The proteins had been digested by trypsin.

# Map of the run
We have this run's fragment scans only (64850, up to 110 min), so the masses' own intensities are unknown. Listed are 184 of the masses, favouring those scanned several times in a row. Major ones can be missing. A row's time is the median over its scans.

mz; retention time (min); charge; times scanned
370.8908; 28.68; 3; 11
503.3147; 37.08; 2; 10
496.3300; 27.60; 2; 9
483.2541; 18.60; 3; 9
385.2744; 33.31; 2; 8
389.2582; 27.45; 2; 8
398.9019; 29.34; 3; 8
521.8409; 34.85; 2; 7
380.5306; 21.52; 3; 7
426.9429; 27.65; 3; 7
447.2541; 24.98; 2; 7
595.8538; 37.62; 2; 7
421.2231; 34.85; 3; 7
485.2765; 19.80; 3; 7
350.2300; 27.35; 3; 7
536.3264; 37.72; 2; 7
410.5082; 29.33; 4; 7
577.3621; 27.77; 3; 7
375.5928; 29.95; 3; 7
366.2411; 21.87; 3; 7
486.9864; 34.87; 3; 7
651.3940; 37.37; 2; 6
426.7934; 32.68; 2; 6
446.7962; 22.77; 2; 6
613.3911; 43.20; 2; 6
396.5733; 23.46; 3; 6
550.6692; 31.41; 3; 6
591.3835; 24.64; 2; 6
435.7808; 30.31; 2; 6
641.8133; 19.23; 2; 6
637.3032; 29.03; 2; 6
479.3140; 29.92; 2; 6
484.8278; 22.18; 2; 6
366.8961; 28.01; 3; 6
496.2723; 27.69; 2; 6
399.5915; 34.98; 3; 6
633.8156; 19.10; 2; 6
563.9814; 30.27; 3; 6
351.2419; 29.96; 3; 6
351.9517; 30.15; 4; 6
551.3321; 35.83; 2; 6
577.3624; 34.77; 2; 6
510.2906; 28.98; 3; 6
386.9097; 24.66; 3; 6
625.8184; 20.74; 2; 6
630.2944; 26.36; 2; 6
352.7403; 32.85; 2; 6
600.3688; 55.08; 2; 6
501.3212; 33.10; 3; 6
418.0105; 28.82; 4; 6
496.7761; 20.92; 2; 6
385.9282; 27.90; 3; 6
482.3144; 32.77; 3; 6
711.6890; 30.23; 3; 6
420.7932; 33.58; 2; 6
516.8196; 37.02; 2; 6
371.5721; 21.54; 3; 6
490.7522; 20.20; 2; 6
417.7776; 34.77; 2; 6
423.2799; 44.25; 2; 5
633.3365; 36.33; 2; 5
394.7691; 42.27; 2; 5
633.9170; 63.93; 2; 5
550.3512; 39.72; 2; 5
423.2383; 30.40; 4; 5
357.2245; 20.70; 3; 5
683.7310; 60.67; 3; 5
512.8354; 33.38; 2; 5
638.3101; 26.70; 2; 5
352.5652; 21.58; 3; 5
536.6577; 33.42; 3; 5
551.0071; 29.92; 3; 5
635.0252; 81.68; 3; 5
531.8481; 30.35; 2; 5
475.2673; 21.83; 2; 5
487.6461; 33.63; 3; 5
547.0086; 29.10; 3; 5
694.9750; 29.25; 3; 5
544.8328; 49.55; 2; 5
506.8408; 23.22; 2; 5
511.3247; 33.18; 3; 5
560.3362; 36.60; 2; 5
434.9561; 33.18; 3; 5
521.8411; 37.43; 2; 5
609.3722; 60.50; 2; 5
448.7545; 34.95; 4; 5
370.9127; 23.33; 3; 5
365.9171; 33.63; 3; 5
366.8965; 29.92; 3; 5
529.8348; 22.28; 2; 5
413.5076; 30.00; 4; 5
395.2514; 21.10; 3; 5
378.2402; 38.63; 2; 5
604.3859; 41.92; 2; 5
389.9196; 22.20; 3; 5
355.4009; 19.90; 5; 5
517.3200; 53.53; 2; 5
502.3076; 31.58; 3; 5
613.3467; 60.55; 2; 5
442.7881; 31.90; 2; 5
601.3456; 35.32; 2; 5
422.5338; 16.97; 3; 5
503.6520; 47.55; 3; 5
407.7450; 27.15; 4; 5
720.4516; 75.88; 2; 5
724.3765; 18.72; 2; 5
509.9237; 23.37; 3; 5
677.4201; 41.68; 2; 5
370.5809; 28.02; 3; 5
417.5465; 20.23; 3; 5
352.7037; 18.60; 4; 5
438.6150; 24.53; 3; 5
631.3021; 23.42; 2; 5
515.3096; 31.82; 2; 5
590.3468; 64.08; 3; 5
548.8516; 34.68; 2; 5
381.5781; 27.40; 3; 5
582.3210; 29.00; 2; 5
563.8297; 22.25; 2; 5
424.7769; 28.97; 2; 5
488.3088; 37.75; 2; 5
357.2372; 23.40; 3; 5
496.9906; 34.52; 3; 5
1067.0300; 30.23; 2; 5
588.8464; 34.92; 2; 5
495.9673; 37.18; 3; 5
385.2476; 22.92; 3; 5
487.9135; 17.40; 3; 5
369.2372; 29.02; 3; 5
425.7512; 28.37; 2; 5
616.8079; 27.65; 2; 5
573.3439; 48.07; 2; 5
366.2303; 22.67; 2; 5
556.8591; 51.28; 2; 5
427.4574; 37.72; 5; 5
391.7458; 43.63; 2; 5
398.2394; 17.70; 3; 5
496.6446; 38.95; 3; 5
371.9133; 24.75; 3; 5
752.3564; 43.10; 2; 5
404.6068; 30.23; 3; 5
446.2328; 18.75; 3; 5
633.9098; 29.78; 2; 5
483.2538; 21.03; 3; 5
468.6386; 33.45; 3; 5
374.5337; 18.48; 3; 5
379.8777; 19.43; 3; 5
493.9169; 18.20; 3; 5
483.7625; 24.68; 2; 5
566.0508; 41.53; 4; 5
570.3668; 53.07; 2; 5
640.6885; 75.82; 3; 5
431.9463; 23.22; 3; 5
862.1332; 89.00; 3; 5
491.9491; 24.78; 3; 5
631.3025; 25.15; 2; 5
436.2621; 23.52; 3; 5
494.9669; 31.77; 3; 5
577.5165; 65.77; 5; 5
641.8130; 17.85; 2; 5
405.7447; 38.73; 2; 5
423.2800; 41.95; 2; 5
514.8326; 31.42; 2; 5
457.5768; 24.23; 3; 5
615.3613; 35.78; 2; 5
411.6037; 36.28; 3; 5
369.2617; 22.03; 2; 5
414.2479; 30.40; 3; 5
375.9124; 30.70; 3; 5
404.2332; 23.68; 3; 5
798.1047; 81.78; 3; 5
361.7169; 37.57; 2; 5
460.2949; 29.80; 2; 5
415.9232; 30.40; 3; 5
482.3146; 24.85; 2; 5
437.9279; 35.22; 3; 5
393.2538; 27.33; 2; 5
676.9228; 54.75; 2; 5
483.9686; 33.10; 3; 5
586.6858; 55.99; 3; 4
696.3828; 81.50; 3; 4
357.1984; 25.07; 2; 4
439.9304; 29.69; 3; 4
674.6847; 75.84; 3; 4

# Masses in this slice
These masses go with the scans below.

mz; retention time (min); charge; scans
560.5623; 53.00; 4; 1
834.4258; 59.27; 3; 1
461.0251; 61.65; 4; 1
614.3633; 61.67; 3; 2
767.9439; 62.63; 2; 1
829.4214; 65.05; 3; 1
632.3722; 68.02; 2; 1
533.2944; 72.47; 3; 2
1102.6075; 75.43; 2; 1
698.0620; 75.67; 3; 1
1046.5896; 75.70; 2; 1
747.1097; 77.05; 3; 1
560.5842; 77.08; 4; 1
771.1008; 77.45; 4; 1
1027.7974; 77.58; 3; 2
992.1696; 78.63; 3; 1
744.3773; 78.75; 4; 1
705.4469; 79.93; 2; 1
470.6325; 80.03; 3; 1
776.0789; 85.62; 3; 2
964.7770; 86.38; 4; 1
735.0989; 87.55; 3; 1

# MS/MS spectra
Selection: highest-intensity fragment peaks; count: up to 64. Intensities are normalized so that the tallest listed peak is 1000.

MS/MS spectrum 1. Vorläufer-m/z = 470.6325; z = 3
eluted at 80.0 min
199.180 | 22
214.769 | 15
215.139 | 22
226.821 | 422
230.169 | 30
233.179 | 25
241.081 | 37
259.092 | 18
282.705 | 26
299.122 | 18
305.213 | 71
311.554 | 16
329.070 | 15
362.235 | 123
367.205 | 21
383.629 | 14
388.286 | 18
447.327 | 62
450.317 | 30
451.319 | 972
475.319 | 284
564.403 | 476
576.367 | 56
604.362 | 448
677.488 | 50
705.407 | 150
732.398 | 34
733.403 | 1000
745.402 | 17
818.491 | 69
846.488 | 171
Identified fragments:
733.403	b4
451.319	y1
564.403	y2
604.362	b3
475.319	b2
846.488	b5
705.407	a4
362.235	b1
305.213	whole tag
818.491	a5
447.327	a2
576.367	a3
677.488	y3
241.081	int. EE-H2O
282.705	y2^2
259.092	int. EE
Candidate peptides:
* (tmtpro)-GLEELLK(tmtpro) 0.98

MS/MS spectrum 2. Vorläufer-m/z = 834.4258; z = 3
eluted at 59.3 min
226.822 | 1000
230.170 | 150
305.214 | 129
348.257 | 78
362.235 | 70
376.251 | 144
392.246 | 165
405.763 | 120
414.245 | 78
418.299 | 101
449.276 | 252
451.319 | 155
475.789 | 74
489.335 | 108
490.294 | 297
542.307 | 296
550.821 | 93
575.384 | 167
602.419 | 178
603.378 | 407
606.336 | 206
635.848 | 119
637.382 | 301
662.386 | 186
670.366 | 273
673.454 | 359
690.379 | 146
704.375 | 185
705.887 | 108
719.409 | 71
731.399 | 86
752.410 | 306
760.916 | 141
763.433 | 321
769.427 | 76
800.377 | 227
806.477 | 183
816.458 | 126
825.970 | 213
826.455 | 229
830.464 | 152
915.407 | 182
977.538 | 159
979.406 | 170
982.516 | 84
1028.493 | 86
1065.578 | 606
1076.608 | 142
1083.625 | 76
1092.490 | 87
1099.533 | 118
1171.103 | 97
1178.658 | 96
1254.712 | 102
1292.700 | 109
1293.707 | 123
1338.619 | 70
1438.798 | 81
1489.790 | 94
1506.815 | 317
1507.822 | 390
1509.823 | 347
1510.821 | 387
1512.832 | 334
Identified fragments:
1507.822	b12-NH3+i
673.454	b4
1506.815	b12-NH3
542.307	b8^2
670.366	b10^2
449.276	b6^2
800.377	y8-CH4SO
606.336	b9^2
602.419	b3
305.214	whole tag
405.763	b5^2
489.335	b2
705.887	b11^2
418.299	b1
1083.625	b8
475.789	b7-H2O^2
Candidate peptides:
* (tmtpro)-LAIAHSADQQALNGGQM(ox)GWGR 0.99

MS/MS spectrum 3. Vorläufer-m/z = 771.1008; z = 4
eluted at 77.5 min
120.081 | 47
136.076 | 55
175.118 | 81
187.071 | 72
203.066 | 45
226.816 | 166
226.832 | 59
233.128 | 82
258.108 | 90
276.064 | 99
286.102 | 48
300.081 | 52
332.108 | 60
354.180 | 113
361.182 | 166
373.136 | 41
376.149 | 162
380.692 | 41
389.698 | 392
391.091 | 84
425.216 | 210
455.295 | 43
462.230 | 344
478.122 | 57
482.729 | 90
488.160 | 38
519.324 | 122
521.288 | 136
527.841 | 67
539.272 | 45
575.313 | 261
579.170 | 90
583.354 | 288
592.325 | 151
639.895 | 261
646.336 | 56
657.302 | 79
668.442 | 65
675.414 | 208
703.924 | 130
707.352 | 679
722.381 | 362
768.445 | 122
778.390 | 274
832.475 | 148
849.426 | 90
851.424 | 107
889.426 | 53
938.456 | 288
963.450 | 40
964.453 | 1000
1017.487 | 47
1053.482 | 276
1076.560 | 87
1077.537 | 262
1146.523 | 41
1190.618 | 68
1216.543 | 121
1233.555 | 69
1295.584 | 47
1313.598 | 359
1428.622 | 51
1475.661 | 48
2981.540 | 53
Identified fragments:
964.453	b7
707.352	b4
722.381	y6
1313.598	y11
462.230	y4
938.456	y8
1053.482	y9
778.390	b5
1077.537	b8
575.313	y5
361.182	y3
376.149	int. DPY
592.325	b3
521.288	b2
1216.543	y10
851.424	y7
276.064	int. DC(cam)
258.108	int. ADA
849.426	b6
391.091	int. DC(cam)D
175.118	y1
657.302	y11^2
187.071	int. DA
1190.618	b9
332.108	int. DSE
478.122	int. SDC(cam)D
136.076	imm(Y)
1428.622	y12
120.081	imm(F)
1295.584	y11-H2O
203.066	int. SD
373.136	int. DADA
Candidate peptides:
* (tmtpro)-TDADAADLITSDC(cam)DPYDSEFITGER 0.99
Likely co-fragmented peptide: (tmtpro)-ILHIQQQLAGEQVALSDEVNQSEQTTNFHNR, charge 5, m/z 771.20; its peaks: b3 668.442, y7 889.426, y8 1017.487, y9 1146.523, y10 1233.555, y12 1475.661

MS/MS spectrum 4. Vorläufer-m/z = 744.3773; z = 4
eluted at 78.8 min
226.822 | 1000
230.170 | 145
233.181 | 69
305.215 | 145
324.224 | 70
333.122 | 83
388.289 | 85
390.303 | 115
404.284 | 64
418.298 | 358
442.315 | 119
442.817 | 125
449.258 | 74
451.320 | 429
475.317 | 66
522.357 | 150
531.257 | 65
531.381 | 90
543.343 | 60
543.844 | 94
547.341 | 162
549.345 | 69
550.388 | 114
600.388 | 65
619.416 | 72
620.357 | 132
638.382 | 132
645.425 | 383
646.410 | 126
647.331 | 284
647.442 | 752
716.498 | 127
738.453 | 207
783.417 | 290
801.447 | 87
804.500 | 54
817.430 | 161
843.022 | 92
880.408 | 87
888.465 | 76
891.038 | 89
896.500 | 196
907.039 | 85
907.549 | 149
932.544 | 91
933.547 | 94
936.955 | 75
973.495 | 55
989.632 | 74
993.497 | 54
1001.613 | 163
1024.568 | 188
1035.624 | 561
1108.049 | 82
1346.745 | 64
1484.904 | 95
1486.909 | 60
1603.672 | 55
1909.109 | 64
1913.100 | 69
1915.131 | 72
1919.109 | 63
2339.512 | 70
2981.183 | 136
Identified fragments:
418.298	b1
647.331	y6
817.430	y8
305.215	whole tag
638.382	b3
390.303	a1
880.408	b12^2
801.447	b4
1108.049	b17^2
888.465	y9
936.955	b13^2
475.317	b2
993.497	b14^2
Candidate peptides:
* (tmtpro)-LGYYNDTNDNRELLTAGLGFNGPR 0.90
Likely co-fragmented peptide: (tmtpro)-VTDYLQM(ox)GQEVPVK(tmtpro), charge 3, m/z 744.41; its peaks: y1 451.320, y2 550.388, b3 620.357, y3 647.442, b4 783.417, b5 896.500, b6 1024.568

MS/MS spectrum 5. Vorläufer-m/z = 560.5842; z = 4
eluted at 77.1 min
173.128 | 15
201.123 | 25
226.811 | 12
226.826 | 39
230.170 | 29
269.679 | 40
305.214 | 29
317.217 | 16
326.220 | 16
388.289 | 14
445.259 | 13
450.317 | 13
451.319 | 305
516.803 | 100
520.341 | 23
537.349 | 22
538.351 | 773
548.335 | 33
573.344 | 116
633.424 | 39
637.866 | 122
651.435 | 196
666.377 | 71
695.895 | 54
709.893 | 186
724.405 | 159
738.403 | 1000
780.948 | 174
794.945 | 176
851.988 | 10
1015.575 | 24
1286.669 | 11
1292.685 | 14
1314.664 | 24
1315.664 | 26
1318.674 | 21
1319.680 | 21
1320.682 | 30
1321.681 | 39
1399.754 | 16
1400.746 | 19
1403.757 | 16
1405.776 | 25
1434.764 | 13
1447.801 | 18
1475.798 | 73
Identified fragments:
738.403	b11^2
538.351	y2
451.319	y1
651.435	y3
709.893	b10^2
794.945	b12^2
724.405	y11-H2O^2
637.866	b8^2
573.344	b7^2
516.803	b6^2
1475.798	b11
666.377	b9^2
269.679	y2^2
633.424	y3-H2O
305.214	whole tag
201.123	int. LS
1015.575	b6-NH3
520.341	y2-H2O
1447.801	y11-H2O
317.217	y3-H2O^2
326.220	y3^2
173.128	int. LS-CO
Candidate peptides:
* (tmtpro)-SLLREEIEGSGILSK(tmtpro) 0.99

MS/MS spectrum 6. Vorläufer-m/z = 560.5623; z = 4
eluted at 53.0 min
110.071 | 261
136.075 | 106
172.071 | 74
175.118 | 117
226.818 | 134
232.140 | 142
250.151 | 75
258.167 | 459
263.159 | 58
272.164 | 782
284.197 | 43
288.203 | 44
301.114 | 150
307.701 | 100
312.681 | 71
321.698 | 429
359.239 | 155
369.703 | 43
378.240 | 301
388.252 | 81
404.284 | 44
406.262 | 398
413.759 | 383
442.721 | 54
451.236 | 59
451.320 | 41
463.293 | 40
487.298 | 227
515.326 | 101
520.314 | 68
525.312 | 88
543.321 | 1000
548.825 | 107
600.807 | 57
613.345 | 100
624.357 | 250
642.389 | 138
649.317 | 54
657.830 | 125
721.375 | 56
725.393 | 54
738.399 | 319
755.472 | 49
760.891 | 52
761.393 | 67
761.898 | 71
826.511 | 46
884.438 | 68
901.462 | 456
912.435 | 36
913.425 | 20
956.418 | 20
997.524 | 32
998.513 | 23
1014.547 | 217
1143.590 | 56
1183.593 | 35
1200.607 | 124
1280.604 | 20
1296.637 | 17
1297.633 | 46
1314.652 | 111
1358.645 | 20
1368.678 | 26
Identified fragments:
543.321	b2
272.164	b2^2
901.462	y7
321.698	b3^2
406.262	b1
413.759	b5^2
738.399	y6
378.240	b4^2
110.071	imm(H)
624.357	y5
487.298	y4
1014.547	y8
359.239	y3
301.114	int. NGE
642.389	b3
657.830	y11^2
1200.607	y10
175.118	y1
1314.652	y11
548.825	b8^2
136.075	imm(Y)
515.326	a2
613.345	b9^2
525.312	b2-H2O
172.071	int. NG
312.681	y5^2
520.314	b7^2
884.438	y7-NH3
451.236	y7^2
263.159	b2-H2O^2
600.807	y10^2
1143.590	y9
721.375	y6-NH3
442.721	y7-NH3^2
649.317	y11-NH3^2
755.472	b4
826.511	b5
1297.633	y11-NH3
288.203	y2
369.703	y6^2
284.197	int. VLA
463.293	b6^2
1183.593	y10-NH3
997.524	y8-NH3
1296.637	y11-H2O
Candidate peptides:
* (tmtpro)-THVLAVNGEIYNHQALR 0.99

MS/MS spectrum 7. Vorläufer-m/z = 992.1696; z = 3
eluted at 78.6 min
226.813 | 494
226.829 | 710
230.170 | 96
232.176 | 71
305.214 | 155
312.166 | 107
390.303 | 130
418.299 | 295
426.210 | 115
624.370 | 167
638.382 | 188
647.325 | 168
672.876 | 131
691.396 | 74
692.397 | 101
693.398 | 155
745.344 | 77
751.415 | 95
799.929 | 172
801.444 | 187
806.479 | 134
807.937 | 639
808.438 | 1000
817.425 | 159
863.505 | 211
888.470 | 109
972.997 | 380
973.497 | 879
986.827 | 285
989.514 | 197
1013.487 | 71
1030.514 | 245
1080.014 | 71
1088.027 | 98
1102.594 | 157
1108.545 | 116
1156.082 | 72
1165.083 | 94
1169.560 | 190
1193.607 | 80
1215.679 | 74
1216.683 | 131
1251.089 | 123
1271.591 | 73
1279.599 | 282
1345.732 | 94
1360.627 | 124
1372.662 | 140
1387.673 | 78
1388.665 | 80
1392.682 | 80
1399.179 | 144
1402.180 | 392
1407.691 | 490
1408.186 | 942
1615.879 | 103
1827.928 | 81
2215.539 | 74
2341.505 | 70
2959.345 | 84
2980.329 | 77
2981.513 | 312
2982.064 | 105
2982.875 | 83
The same neutral mass as scan 4, in a different charge state and at about the same time. Shared peaks include that scan's b1, b3, b4, y6, y8 and y9.
Identified fragments:
808.438	y15^2+i
807.937	y15^2
972.997	y18^2
418.299	b1
1030.514	b6
989.514	y10
638.382	b3
801.444	b4
647.325	y6
817.425	y8
1102.594	y11
305.214	whole tag
390.303	a1
1360.627	b9
426.210	y4-NH3
888.470	y9
312.166	y3-NH3
1215.679	y12
1156.082	b18-NH3^2
1013.487	b6-NH3
Candidate peptides:
* (tmtpro)-LGYYNDTNDNRELLTAGLGFNGPR 0.99

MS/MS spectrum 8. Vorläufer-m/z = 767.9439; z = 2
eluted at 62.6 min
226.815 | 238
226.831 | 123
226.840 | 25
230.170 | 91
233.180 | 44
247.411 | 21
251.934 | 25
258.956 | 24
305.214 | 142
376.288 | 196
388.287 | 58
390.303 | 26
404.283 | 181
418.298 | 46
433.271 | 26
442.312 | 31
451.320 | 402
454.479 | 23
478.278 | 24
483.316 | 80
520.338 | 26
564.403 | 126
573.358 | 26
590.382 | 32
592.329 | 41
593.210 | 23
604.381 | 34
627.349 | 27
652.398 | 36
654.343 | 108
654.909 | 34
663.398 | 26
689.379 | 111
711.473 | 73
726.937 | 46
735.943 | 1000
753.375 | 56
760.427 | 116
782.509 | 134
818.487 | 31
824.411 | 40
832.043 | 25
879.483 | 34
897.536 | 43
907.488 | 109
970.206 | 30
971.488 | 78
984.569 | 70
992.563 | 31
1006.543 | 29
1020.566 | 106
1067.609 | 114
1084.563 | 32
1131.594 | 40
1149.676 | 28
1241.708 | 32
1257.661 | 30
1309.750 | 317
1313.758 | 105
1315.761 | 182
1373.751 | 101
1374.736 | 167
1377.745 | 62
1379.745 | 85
Identified fragments:
735.943	precursor-CH4SO^2
451.320	y1
376.288	a1
404.283	b1
305.214	whole tag
782.509	y4
564.403	y2
1067.609	y7-CH4SO
689.379	b4-CH4SO
907.488	b6-CH4SO
1020.566	b7-CH4SO
971.488	b6
711.473	y3
984.569	y6
753.375	b4
897.536	y5
824.411	b5
1131.594	y7
1084.563	b7
Candidate peptides:
* (tmtpro)-VM(ox)SDAFIK(tmtpro) 0.99

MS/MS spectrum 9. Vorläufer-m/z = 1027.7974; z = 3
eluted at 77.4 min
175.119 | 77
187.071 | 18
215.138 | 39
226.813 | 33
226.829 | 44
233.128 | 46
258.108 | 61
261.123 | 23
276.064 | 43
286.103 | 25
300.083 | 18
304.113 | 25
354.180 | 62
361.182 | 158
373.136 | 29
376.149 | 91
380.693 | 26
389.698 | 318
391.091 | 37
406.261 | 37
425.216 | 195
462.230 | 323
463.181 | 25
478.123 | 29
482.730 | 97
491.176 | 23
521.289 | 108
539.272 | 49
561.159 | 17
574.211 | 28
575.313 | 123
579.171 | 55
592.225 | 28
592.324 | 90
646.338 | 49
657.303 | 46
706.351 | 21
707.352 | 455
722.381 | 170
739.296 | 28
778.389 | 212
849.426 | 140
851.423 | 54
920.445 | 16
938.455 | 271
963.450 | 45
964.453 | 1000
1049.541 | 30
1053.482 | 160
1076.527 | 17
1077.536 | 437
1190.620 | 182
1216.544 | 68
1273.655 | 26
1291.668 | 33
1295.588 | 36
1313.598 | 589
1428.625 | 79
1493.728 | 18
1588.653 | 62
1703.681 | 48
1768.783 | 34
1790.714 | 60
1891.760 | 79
Same neutral mass as scan 3, in a different charge state and at about the same time. Shared peaks include scan 3's y6, y7, y8, y9, y10, y11, y11^2 and y12.
Identified fragments:
964.453	b7
1313.598	y11
707.352	b4
1077.536	b8
462.230	y4
938.455	y8
778.389	b5
1190.620	b9
722.381	y6
1053.482	y9
361.182	y3
849.426	b6
575.313	y5
521.289	b2
376.149	int. DPY
592.324	b3
1428.625	y12
1891.760	y16
175.119	y1
1216.544	y10
1588.653	y13
258.108	int. ADA
1790.714	y15
851.423	y7
1703.681	y14
233.128	int. PY-CO
657.303	y11^2
276.064	int. DC(cam)
215.138	int. IT
406.261	b1
391.091	int. DC(cam)D
1295.588	y11-H2O
1768.783	b14
1291.668	b10
1049.541	a8
373.136	int. DADA
478.123	int. SDC(cam)D
739.296	int. PYDSEF
592.225	int. PYDSE
1273.655	b10-H2O
304.113	int. TSD
463.181	int. PYDS
286.103	int. TSD-H2O
491.176	int. DPYD
261.123	int. PY
187.071	int. DA
1493.728	b12
920.445	y8-H2O
Candidate peptides:
* (tmtpro)-TDADAADLITSDC(cam)DPYDSEFITGER 0.99

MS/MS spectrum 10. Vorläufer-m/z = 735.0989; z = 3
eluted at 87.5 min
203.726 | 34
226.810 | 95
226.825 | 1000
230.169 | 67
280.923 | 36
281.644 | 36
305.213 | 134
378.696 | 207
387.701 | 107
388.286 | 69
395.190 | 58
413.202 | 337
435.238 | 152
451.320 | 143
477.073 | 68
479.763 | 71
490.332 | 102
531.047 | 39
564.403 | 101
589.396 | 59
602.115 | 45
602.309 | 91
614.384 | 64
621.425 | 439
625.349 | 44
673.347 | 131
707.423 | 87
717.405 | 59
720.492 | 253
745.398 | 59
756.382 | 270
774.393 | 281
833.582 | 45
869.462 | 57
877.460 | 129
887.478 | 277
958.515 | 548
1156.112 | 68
Identified fragments:
958.515	b7
621.425	y3
413.202	int. PSLD
774.393	b5
887.478	b6
756.382	b5-H2O
720.492	y4
305.213	whole tag
673.347	b4
490.332	int. GK(tmtpro)
564.403	y2
602.309	b3
614.384	y9-H2O^2
589.396	int. VGK(tmtpro)
869.462	b6-H2O
833.582	y5
Candidate peptides:
* (tmtpro)-E(-h2o)GEATLAPSLDLVGK(tmtpro)I 0.45
* (tmtpro)-EGE(-h2o)ATLAPSLDLVGK(tmtpro)I 0.45
The site of the modification is ambiguous.

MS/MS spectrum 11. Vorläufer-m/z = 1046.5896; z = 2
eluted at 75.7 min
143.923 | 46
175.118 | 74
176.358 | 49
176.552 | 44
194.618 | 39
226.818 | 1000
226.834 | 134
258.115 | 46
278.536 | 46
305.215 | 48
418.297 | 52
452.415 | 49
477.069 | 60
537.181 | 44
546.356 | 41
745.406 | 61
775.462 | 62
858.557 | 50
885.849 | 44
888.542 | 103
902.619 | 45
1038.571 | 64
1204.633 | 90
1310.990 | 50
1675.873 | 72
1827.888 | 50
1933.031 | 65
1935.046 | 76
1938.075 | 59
Identified fragments:
888.542	b6
1204.633	y11
175.118	y1
775.462	b5
418.297	b1
305.215	whole tag
546.356	b3
Candidate peptides:
* (tmtpro)-LGATQLPTGNYAVVIDR 0.90

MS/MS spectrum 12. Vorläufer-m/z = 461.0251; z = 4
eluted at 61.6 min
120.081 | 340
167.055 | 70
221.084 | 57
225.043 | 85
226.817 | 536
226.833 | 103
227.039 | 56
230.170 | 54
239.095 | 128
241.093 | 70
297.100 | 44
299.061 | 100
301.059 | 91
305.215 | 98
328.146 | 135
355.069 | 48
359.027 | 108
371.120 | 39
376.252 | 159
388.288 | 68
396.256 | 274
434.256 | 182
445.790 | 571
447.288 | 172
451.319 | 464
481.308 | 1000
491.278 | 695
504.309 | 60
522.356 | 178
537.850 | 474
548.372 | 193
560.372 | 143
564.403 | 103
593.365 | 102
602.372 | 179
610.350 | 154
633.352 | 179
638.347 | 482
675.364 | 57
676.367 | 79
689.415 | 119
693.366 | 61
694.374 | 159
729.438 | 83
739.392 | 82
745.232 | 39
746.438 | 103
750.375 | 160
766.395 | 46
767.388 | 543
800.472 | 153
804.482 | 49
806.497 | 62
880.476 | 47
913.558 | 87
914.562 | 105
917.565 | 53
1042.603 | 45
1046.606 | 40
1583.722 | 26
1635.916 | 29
Identified fragments:
481.308	y6^2
491.278	b2
445.790	y5^2
767.388	b4
638.347	b3
537.850	y7^2
451.319	y1
120.081	imm(F)
396.256	y4^2
548.372	y2
434.256	b1
602.372	y8^2
610.350	a3
593.365	y8-H2O^2
305.215	whole tag
739.392	a4
880.476	b5
Candidate peptides:
* (tmtpro)-EGFELAVSRPK(tmtpro) 0.99

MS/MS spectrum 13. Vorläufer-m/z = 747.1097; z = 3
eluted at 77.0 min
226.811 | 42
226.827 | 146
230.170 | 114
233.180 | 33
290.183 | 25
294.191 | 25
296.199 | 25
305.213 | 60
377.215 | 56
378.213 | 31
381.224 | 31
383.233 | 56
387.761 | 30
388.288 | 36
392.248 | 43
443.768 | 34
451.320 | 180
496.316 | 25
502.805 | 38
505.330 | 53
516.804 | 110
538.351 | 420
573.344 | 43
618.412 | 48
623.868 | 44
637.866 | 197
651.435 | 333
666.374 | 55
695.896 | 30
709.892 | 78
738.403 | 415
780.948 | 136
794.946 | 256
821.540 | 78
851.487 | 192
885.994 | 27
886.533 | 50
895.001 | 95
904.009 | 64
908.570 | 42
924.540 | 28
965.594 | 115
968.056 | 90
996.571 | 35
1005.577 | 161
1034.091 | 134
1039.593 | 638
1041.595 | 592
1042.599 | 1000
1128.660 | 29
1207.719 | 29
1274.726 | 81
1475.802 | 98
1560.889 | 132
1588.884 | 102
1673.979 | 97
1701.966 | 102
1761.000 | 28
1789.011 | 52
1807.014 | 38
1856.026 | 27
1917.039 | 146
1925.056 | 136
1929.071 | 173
Same neutral mass as scan 5, in a different charge state and at about the same time. The peaks in common include scan 5's b9^2, b10^2, b11, b11^2, b12^2, y1, y2 and y3.
Identified fragments:
538.351	y2
738.403	b11^2
651.435	y3
794.946	b12^2
637.866	b8^2
851.487	b13^2
451.320	y1
1560.889	a12
965.594	y7
516.804	b6^2
1701.966	b13
1588.884	b12
1475.802	b11
1673.979	a13
895.001	b14^2
1274.726	b8
821.540	y5
709.892	b10^2
305.213	whole tag
666.374	b9^2
505.330	b2
1789.011	b14
886.533	b5-NH3
618.412	b3
392.248	b1
573.344	b7^2
908.570	y6
443.768	b5-NH3^2
387.761	b4^2
1128.660	b7-NH3
1207.719	y9
1761.000	a14
924.540	y14^2
885.994	b14-H2O^2
Candidate peptides:
* (tmtpro)-SLLREEIEGSGILSK(tmtpro) 0.99

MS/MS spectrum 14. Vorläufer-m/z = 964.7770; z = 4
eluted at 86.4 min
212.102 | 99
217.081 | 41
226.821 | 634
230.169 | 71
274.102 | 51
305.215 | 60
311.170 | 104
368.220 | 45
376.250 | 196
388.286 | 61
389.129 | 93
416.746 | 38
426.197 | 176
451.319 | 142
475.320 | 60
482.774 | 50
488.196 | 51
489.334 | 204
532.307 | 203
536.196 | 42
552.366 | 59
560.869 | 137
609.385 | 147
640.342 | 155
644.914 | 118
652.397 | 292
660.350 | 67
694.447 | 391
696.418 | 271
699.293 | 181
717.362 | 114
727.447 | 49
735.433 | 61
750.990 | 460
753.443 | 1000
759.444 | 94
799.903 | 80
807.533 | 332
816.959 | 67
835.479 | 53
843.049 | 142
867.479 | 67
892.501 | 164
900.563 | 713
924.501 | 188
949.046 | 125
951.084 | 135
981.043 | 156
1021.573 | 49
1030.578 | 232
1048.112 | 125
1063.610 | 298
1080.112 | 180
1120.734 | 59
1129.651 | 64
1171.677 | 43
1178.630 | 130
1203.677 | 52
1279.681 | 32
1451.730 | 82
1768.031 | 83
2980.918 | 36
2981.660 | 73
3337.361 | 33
Identified fragments:
753.443	b4
1063.610	b7
652.397	b3
696.418	y4
1030.578	y13^2
489.334	b2
376.250	b1
924.501	y11^2
1080.112	y14^2
426.197	int. PNVD
892.501	y11-CH4SO^2
981.043	y12^2
609.385	y3
451.319	y1
1178.630	b8
949.046	y12-CH4SO^2
1048.112	y14-CH4SO^2
311.170	int. PNV
212.102	int. PN
759.444	y8^2
389.129	int. DTGD
1451.730	b11
867.479	y10^2
816.959	y9^2
1129.651	y15^2
735.433	b4-H2O
305.215	whole tag
552.366	y2
835.479	y10-CH4SO^2
274.102	int. DTG
727.447	y8-CH4SO^2
1021.573	y13-H2O^2
217.081	int. DT
1279.681	b9
Candidate peptides:
* (tmtpro)-AIYTPNVDTGDFVVVINTDK(tmtpro)M(ox)ELSGTK(tmtpro) 0.99

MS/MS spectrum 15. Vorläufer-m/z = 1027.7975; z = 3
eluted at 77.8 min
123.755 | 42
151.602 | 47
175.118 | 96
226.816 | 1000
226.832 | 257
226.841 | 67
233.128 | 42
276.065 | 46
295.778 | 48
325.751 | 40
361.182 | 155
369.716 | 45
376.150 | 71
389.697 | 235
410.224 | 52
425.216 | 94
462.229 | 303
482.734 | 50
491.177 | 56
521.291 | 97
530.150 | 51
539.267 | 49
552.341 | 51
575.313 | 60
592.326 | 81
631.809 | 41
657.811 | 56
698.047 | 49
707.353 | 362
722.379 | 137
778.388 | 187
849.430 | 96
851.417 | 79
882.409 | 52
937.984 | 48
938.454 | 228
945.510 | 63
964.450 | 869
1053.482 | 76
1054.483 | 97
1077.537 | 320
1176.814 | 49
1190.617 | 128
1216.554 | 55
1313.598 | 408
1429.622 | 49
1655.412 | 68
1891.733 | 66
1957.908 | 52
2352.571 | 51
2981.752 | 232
The same precursor as scan 9 and at about the same time. Shared peaks include scan 9's y4, y5, y6, y7, y8, y9, y10 and y11.
Identified fragments:
964.450	b7
1313.598	y11
707.353	b4
1077.537	b8
462.229	y4
938.454	y8
778.388	b5
361.182	y3
722.379	y6
1190.617	b9
1054.483	y9+i
521.291	b2
849.430	b6
175.118	y1
592.326	b3
851.417	y7
1053.482	y9
376.150	int. DPY
575.313	y5
491.177	int. DPYD
1216.554	y10
276.065	int. DC(cam)
Candidate peptides:
* (tmtpro)-TDADAADLITSDC(cam)DPYDSEFITGER 0.99

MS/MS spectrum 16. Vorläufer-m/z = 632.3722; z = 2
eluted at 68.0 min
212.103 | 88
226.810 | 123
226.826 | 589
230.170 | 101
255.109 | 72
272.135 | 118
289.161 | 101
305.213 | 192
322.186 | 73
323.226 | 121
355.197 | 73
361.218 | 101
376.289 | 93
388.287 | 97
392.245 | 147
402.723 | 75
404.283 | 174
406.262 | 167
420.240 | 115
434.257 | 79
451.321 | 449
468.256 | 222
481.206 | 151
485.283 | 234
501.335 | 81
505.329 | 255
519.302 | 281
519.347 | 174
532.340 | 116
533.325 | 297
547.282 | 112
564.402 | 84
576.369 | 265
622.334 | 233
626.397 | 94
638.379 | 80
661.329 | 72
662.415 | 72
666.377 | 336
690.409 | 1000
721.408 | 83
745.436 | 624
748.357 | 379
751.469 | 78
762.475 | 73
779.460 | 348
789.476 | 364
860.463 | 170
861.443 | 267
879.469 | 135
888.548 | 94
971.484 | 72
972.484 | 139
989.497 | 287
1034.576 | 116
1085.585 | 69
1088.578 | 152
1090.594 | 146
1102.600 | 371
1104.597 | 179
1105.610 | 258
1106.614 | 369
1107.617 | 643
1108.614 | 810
Identified fragments:
745.436	y6
779.460	b4
666.377	b3
519.302	b2
485.283	y4
468.256	y4-NH3
305.213	whole tag
404.283	b1
860.463	y7
272.135	y2-NH3
289.161	y2
376.289	a1
638.379	a3
751.469	a4
Candidate peptides:
* (tmtpro)-VDFIPVNR 0.98

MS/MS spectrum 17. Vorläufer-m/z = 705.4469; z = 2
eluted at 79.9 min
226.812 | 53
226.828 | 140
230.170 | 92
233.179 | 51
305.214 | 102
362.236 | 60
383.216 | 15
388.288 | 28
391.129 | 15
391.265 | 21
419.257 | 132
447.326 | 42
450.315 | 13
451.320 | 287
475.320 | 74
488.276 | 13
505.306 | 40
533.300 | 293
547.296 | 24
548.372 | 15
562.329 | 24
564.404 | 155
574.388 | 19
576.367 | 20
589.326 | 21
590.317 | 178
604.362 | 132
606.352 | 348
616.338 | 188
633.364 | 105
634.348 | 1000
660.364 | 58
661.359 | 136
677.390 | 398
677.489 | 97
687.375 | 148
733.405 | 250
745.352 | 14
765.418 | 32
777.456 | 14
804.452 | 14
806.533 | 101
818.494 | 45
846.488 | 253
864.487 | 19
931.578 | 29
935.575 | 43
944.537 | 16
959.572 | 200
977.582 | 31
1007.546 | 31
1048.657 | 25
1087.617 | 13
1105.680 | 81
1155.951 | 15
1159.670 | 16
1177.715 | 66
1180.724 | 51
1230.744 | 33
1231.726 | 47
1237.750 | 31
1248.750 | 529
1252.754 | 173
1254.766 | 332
The same neutral mass as scan 1, at another charge and at about the same time. Recurring here: scan 1's b1, b2, b3, b4, b5, y1, y2 and y3.
Identified fragments:
451.320	y1
846.488	b5
733.405	b4
959.572	b6
564.404	y2
604.362	b3
305.214	whole tag
806.533	y4
677.489	y3
475.320	b2
362.236	b1
818.494	a5
935.575	y5
447.326	a2
931.578	a6
1048.657	y6
576.367	a3
Candidate peptides:
* (tmtpro)-GLEELLK(tmtpro) 0.99

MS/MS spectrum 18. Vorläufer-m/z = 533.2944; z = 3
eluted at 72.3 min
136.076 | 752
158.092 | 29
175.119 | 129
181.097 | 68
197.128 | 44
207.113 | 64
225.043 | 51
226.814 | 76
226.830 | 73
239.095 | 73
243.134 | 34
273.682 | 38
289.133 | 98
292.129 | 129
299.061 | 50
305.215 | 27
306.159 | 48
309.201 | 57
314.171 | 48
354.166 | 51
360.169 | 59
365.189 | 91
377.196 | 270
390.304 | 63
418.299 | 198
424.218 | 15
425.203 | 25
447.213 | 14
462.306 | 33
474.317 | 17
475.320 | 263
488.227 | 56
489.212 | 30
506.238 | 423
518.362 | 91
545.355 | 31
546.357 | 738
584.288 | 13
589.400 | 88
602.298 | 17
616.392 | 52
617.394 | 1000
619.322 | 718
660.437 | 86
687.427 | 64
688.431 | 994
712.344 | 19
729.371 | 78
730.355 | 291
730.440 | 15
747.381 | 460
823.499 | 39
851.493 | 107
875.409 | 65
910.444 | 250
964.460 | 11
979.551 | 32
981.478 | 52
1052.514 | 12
Identified fragments:
617.394	b4
688.431	b5
136.076	imm(Y)
546.357	b3
619.322	y5
747.381	y6
506.238	y4
730.355	y6-NH3
377.196	y3
475.320	b2
910.444	y7
418.299	b1
175.119	y1
292.129	int. YQ
851.493	b6
289.133	y2-NH3
365.189	y6-H2O^2
518.362	a3
589.400	a4
660.437	a5
729.371	y6-H2O
390.304	a1
360.169	y3-NH3
488.227	y4-H2O
981.478	y8
306.159	y2
314.171	int. LEA
823.499	a6
243.134	int. LE
979.551	b7
489.212	y4-NH3
158.092	y1-NH3
305.215	whole tag
602.298	y5-NH3
447.213	y7-NH3^2
1052.514	y9
964.460	y8-NH3
Candidate peptides:
* (tmtpro)-IGAAAYQLEAMR 0.99

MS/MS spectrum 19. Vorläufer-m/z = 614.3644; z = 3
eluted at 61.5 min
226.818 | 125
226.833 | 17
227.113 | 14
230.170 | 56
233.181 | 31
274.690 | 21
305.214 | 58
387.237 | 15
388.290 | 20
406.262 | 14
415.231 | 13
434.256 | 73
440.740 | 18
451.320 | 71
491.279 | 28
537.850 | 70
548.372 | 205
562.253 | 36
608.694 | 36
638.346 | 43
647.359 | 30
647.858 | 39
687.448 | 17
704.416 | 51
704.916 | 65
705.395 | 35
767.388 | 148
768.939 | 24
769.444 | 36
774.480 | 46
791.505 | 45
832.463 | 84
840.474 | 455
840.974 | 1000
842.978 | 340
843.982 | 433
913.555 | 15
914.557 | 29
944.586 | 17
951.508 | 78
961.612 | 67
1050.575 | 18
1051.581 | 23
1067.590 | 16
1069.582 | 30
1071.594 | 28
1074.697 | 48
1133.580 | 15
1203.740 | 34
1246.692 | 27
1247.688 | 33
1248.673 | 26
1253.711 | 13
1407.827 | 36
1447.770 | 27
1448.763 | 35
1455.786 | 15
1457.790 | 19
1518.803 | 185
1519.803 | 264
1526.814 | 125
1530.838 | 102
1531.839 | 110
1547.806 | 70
The same neutral mass as scan 12, in a different charge state and at about the same time. Recurring here: that scan's b1, b2, b3, b4, y1, y2 and y7^2.
Identified fragments:
548.372	y2
767.388	b4
951.508	b6
434.256	b1
451.320	y1
537.850	y7^2
961.612	y6
704.916	y10^2+i
305.214	whole tag
704.416	y10^2
1074.697	y7
774.480	y4-NH3
791.505	y4
638.346	b3
647.858	b9^2+i
608.694	precursor-NH3^3
1407.827	y10
1203.740	y8
647.359	b9^2
491.279	b2
1051.581	b7+i
274.690	y2^2
1050.575	b7
687.448	y3-NH3
944.586	y6-NH3
406.262	a1
Candidate peptides:
* (tmtpro)-EGFELAVSRPK(tmtpro) 0.99

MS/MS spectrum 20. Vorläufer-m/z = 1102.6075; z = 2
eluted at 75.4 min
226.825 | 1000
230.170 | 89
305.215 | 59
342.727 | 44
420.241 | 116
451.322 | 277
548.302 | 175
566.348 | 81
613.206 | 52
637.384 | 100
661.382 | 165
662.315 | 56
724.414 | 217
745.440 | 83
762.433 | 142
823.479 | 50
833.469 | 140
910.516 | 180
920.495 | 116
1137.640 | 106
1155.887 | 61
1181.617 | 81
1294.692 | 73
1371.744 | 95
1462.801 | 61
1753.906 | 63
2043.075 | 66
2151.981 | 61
Identified fragments:
451.322	y1
724.414	y4
910.516	y6
548.302	b3
661.382	b4
762.433	b5
833.469	b6
920.495	b7
420.241	b1
1137.640	y9
637.384	y3
1371.744	y11
1181.617	b10
566.348	y2
1294.692	b11
1753.906	b16
1462.801	b13-H2O
305.215	whole tag
823.479	y5
Candidate peptides:
* (tmtpro)-DGAITASFGGISVSADK(tmtpro) 0.99

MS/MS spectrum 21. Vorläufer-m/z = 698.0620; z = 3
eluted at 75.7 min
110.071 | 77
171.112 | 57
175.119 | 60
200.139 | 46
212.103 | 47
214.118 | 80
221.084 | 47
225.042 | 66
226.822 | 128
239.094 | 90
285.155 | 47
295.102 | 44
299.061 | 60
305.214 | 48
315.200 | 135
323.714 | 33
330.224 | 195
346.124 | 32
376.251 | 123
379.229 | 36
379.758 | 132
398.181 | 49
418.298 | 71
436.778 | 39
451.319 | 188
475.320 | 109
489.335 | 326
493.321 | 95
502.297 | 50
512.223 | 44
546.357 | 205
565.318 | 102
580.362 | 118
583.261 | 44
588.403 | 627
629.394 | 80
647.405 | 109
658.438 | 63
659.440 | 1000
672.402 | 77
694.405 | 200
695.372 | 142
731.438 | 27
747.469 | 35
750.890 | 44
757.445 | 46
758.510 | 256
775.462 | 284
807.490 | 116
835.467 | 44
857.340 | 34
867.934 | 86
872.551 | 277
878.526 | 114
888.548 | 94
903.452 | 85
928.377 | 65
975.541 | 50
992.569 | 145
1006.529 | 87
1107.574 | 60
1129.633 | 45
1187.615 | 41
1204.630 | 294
The same neutral mass as scan 11, at another charge and at about the same time. Recurring here: scan 11's b1, b3, b5, b6, y1 and y11.
Identified fragments:
1204.630	y11
775.462	b5
546.357	b3
647.405	b4
475.320	b2
888.548	b6
1006.529	y9
629.394	b4-H2O
672.402	y6
418.298	b1
175.119	y1
1107.574	y10
502.297	y4
305.214	whole tag
757.445	b5-H2O
835.467	y7
747.469	a5
Candidate peptides:
* (tmtpro)-LGATQLPTGNYAVVIDR 0.99
Likely co-fragmented peptide: (tmtpro)-ALVAVNLASEEPYHNALNEK(tmtpro), charge 4, m/z 698.38; its peaks: y1 451.319, b2 489.335, y2 580.362, b3 588.403, b4 659.440, y3 694.405, b5 758.510, y4 807.490, b6 872.551, y5 878.526, y6 992.569, y7 1129.633

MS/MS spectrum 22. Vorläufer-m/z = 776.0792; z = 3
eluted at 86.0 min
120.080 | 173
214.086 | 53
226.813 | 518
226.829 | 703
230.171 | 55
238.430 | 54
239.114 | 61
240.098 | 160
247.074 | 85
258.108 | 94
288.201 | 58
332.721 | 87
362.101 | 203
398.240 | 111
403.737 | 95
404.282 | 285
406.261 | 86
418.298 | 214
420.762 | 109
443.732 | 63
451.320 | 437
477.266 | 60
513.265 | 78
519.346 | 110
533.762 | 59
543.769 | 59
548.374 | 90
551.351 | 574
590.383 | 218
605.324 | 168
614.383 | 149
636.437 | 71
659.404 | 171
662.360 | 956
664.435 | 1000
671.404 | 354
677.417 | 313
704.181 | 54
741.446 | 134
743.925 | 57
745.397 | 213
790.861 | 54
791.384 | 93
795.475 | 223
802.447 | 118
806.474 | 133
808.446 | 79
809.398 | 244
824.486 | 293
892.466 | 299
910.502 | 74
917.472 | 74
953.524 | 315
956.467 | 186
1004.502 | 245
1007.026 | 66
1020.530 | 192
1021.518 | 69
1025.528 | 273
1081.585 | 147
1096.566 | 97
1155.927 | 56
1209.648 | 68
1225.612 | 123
Identified fragments:
451.320	y1
671.404	y3
953.524	b6
677.417	b4
824.486	b5
1004.502	y6
590.383	b3
120.080	imm(F)
659.404	b4-H2O
614.383	y2
1081.585	b7
806.474	b5-H2O
802.447	y4
519.346	b2
406.261	b1
917.472	y5
1209.648	b8
Candidate peptides:
* (tmtpro)-TIASFQ(deam)QQLSDMGYK(tmtpro) 0.99

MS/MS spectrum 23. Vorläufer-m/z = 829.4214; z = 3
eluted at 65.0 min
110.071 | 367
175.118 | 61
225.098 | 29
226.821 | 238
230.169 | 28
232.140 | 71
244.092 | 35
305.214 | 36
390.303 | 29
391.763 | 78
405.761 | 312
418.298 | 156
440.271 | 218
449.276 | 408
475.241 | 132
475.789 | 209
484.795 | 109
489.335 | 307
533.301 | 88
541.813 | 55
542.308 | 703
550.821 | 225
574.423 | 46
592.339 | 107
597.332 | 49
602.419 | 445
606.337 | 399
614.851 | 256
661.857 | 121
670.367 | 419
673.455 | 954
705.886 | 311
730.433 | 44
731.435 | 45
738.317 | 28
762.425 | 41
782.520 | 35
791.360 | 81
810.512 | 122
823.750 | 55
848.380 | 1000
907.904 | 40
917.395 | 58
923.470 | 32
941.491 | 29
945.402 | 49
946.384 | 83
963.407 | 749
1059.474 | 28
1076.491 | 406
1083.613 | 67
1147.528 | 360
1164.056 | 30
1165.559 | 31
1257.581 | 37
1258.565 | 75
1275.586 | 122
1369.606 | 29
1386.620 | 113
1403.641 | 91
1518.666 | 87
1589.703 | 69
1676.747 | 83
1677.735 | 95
Relative to scan 2, the neutral mass is about 15.01 Da lighter. The peaks in common include that scan's b4, b5^2, b6^2, b8, b8^2, b9^2, b10^2 and b11^2.
Identified fragments:
848.380	y8
673.455	b4
963.407	y9
542.308	b8^2
602.419	b3
670.367	b10^2
449.276	b6^2
1076.491	y10
606.337	b9^2
110.071	imm(H)
1147.528	y11
405.761	b5^2
705.886	b11^2
489.335	b2
440.271	b6-H2O^2
475.789	b7-H2O^2
418.298	b1
475.241	y4
1275.586	y12
810.512	b5
661.857	b10-NH3^2
1386.620	y13-NH3
484.795	b7^2
1403.641	y13
533.301	b8-H2O^2
1518.666	y14
1676.747	y16
946.384	y9-NH3
791.360	y7
1258.565	y12-NH3
232.140	y2
1589.703	y15
1083.613	b8
175.118	y1
823.750	precursor-NH3^3
597.332	b9-H2O^2
574.423	a3
762.425	b12^2
305.214	whole tag
244.092	int. DQ
782.520	a5
390.303	a1
225.098	int. HS
1059.474	y10-NH3
Candidate peptides:
* (tmtpro)-LAIAHSADQQALN(deam)GGQMGWGR 0.99

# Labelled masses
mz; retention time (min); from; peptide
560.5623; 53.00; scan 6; (tmtpro)-THVLAVNGEIYNHQALR
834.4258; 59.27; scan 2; (tmtpro)-LAIAHSADQQALNGGQM(ox)GWGR
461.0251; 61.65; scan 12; (tmtpro)-EGFELAVSRPK(tmtpro)
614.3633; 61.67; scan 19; (tmtpro)-EGFELAVSRPK(tmtpro)
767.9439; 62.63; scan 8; (tmtpro)-VM(ox)SDAFIK(tmtpro)
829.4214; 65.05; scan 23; (tmtpro)-LAIAHSADQQALN(deam)GGQMGWGR
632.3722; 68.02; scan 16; (tmtpro)-VDFIPVNR
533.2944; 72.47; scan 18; (tmtpro)-IGAAAYQLEAMR
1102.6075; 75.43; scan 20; (tmtpro)-DGAITASFGGISVSADK(tmtpro)
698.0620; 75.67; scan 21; (tmtpro)-LGATQLPTGNYAVVIDR
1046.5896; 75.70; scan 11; (tmtpro)-LGATQLPTGNYAVVIDR
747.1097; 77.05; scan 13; (tmtpro)-SLLREEIEGSGILSK(tmtpro)
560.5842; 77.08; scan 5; (tmtpro)-SLLREEIEGSGILSK(tmtpro)
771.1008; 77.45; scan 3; (tmtpro)-TDADAADLITSDC(cam)DPYDSEFITGER
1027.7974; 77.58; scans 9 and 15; (tmtpro)-TDADAADLITSDC(cam)DPYDSEFITGER
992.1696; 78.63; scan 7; (tmtpro)-LGYYNDTNDNRELLTAGLGFNGPR
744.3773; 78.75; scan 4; (tmtpro)-LGYYNDTNDNRELLTAGLGFNGPR
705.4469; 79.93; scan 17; (tmtpro)-GLEELLK(tmtpro)
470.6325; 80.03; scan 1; (tmtpro)-GLEELLK(tmtpro)
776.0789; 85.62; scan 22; (tmtpro)-TIASFQ(deam)QQLSDMGYK(tmtpro)
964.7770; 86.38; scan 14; (tmtpro)-AIYTPNVDTGDFVVVINTDK(tmtpro)M(ox)ELSGTK(tmtpro)
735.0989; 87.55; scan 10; (tmtpro)-E(-h2o)GEATLAPSLDLVGK(tmtpro)I (site uncertain)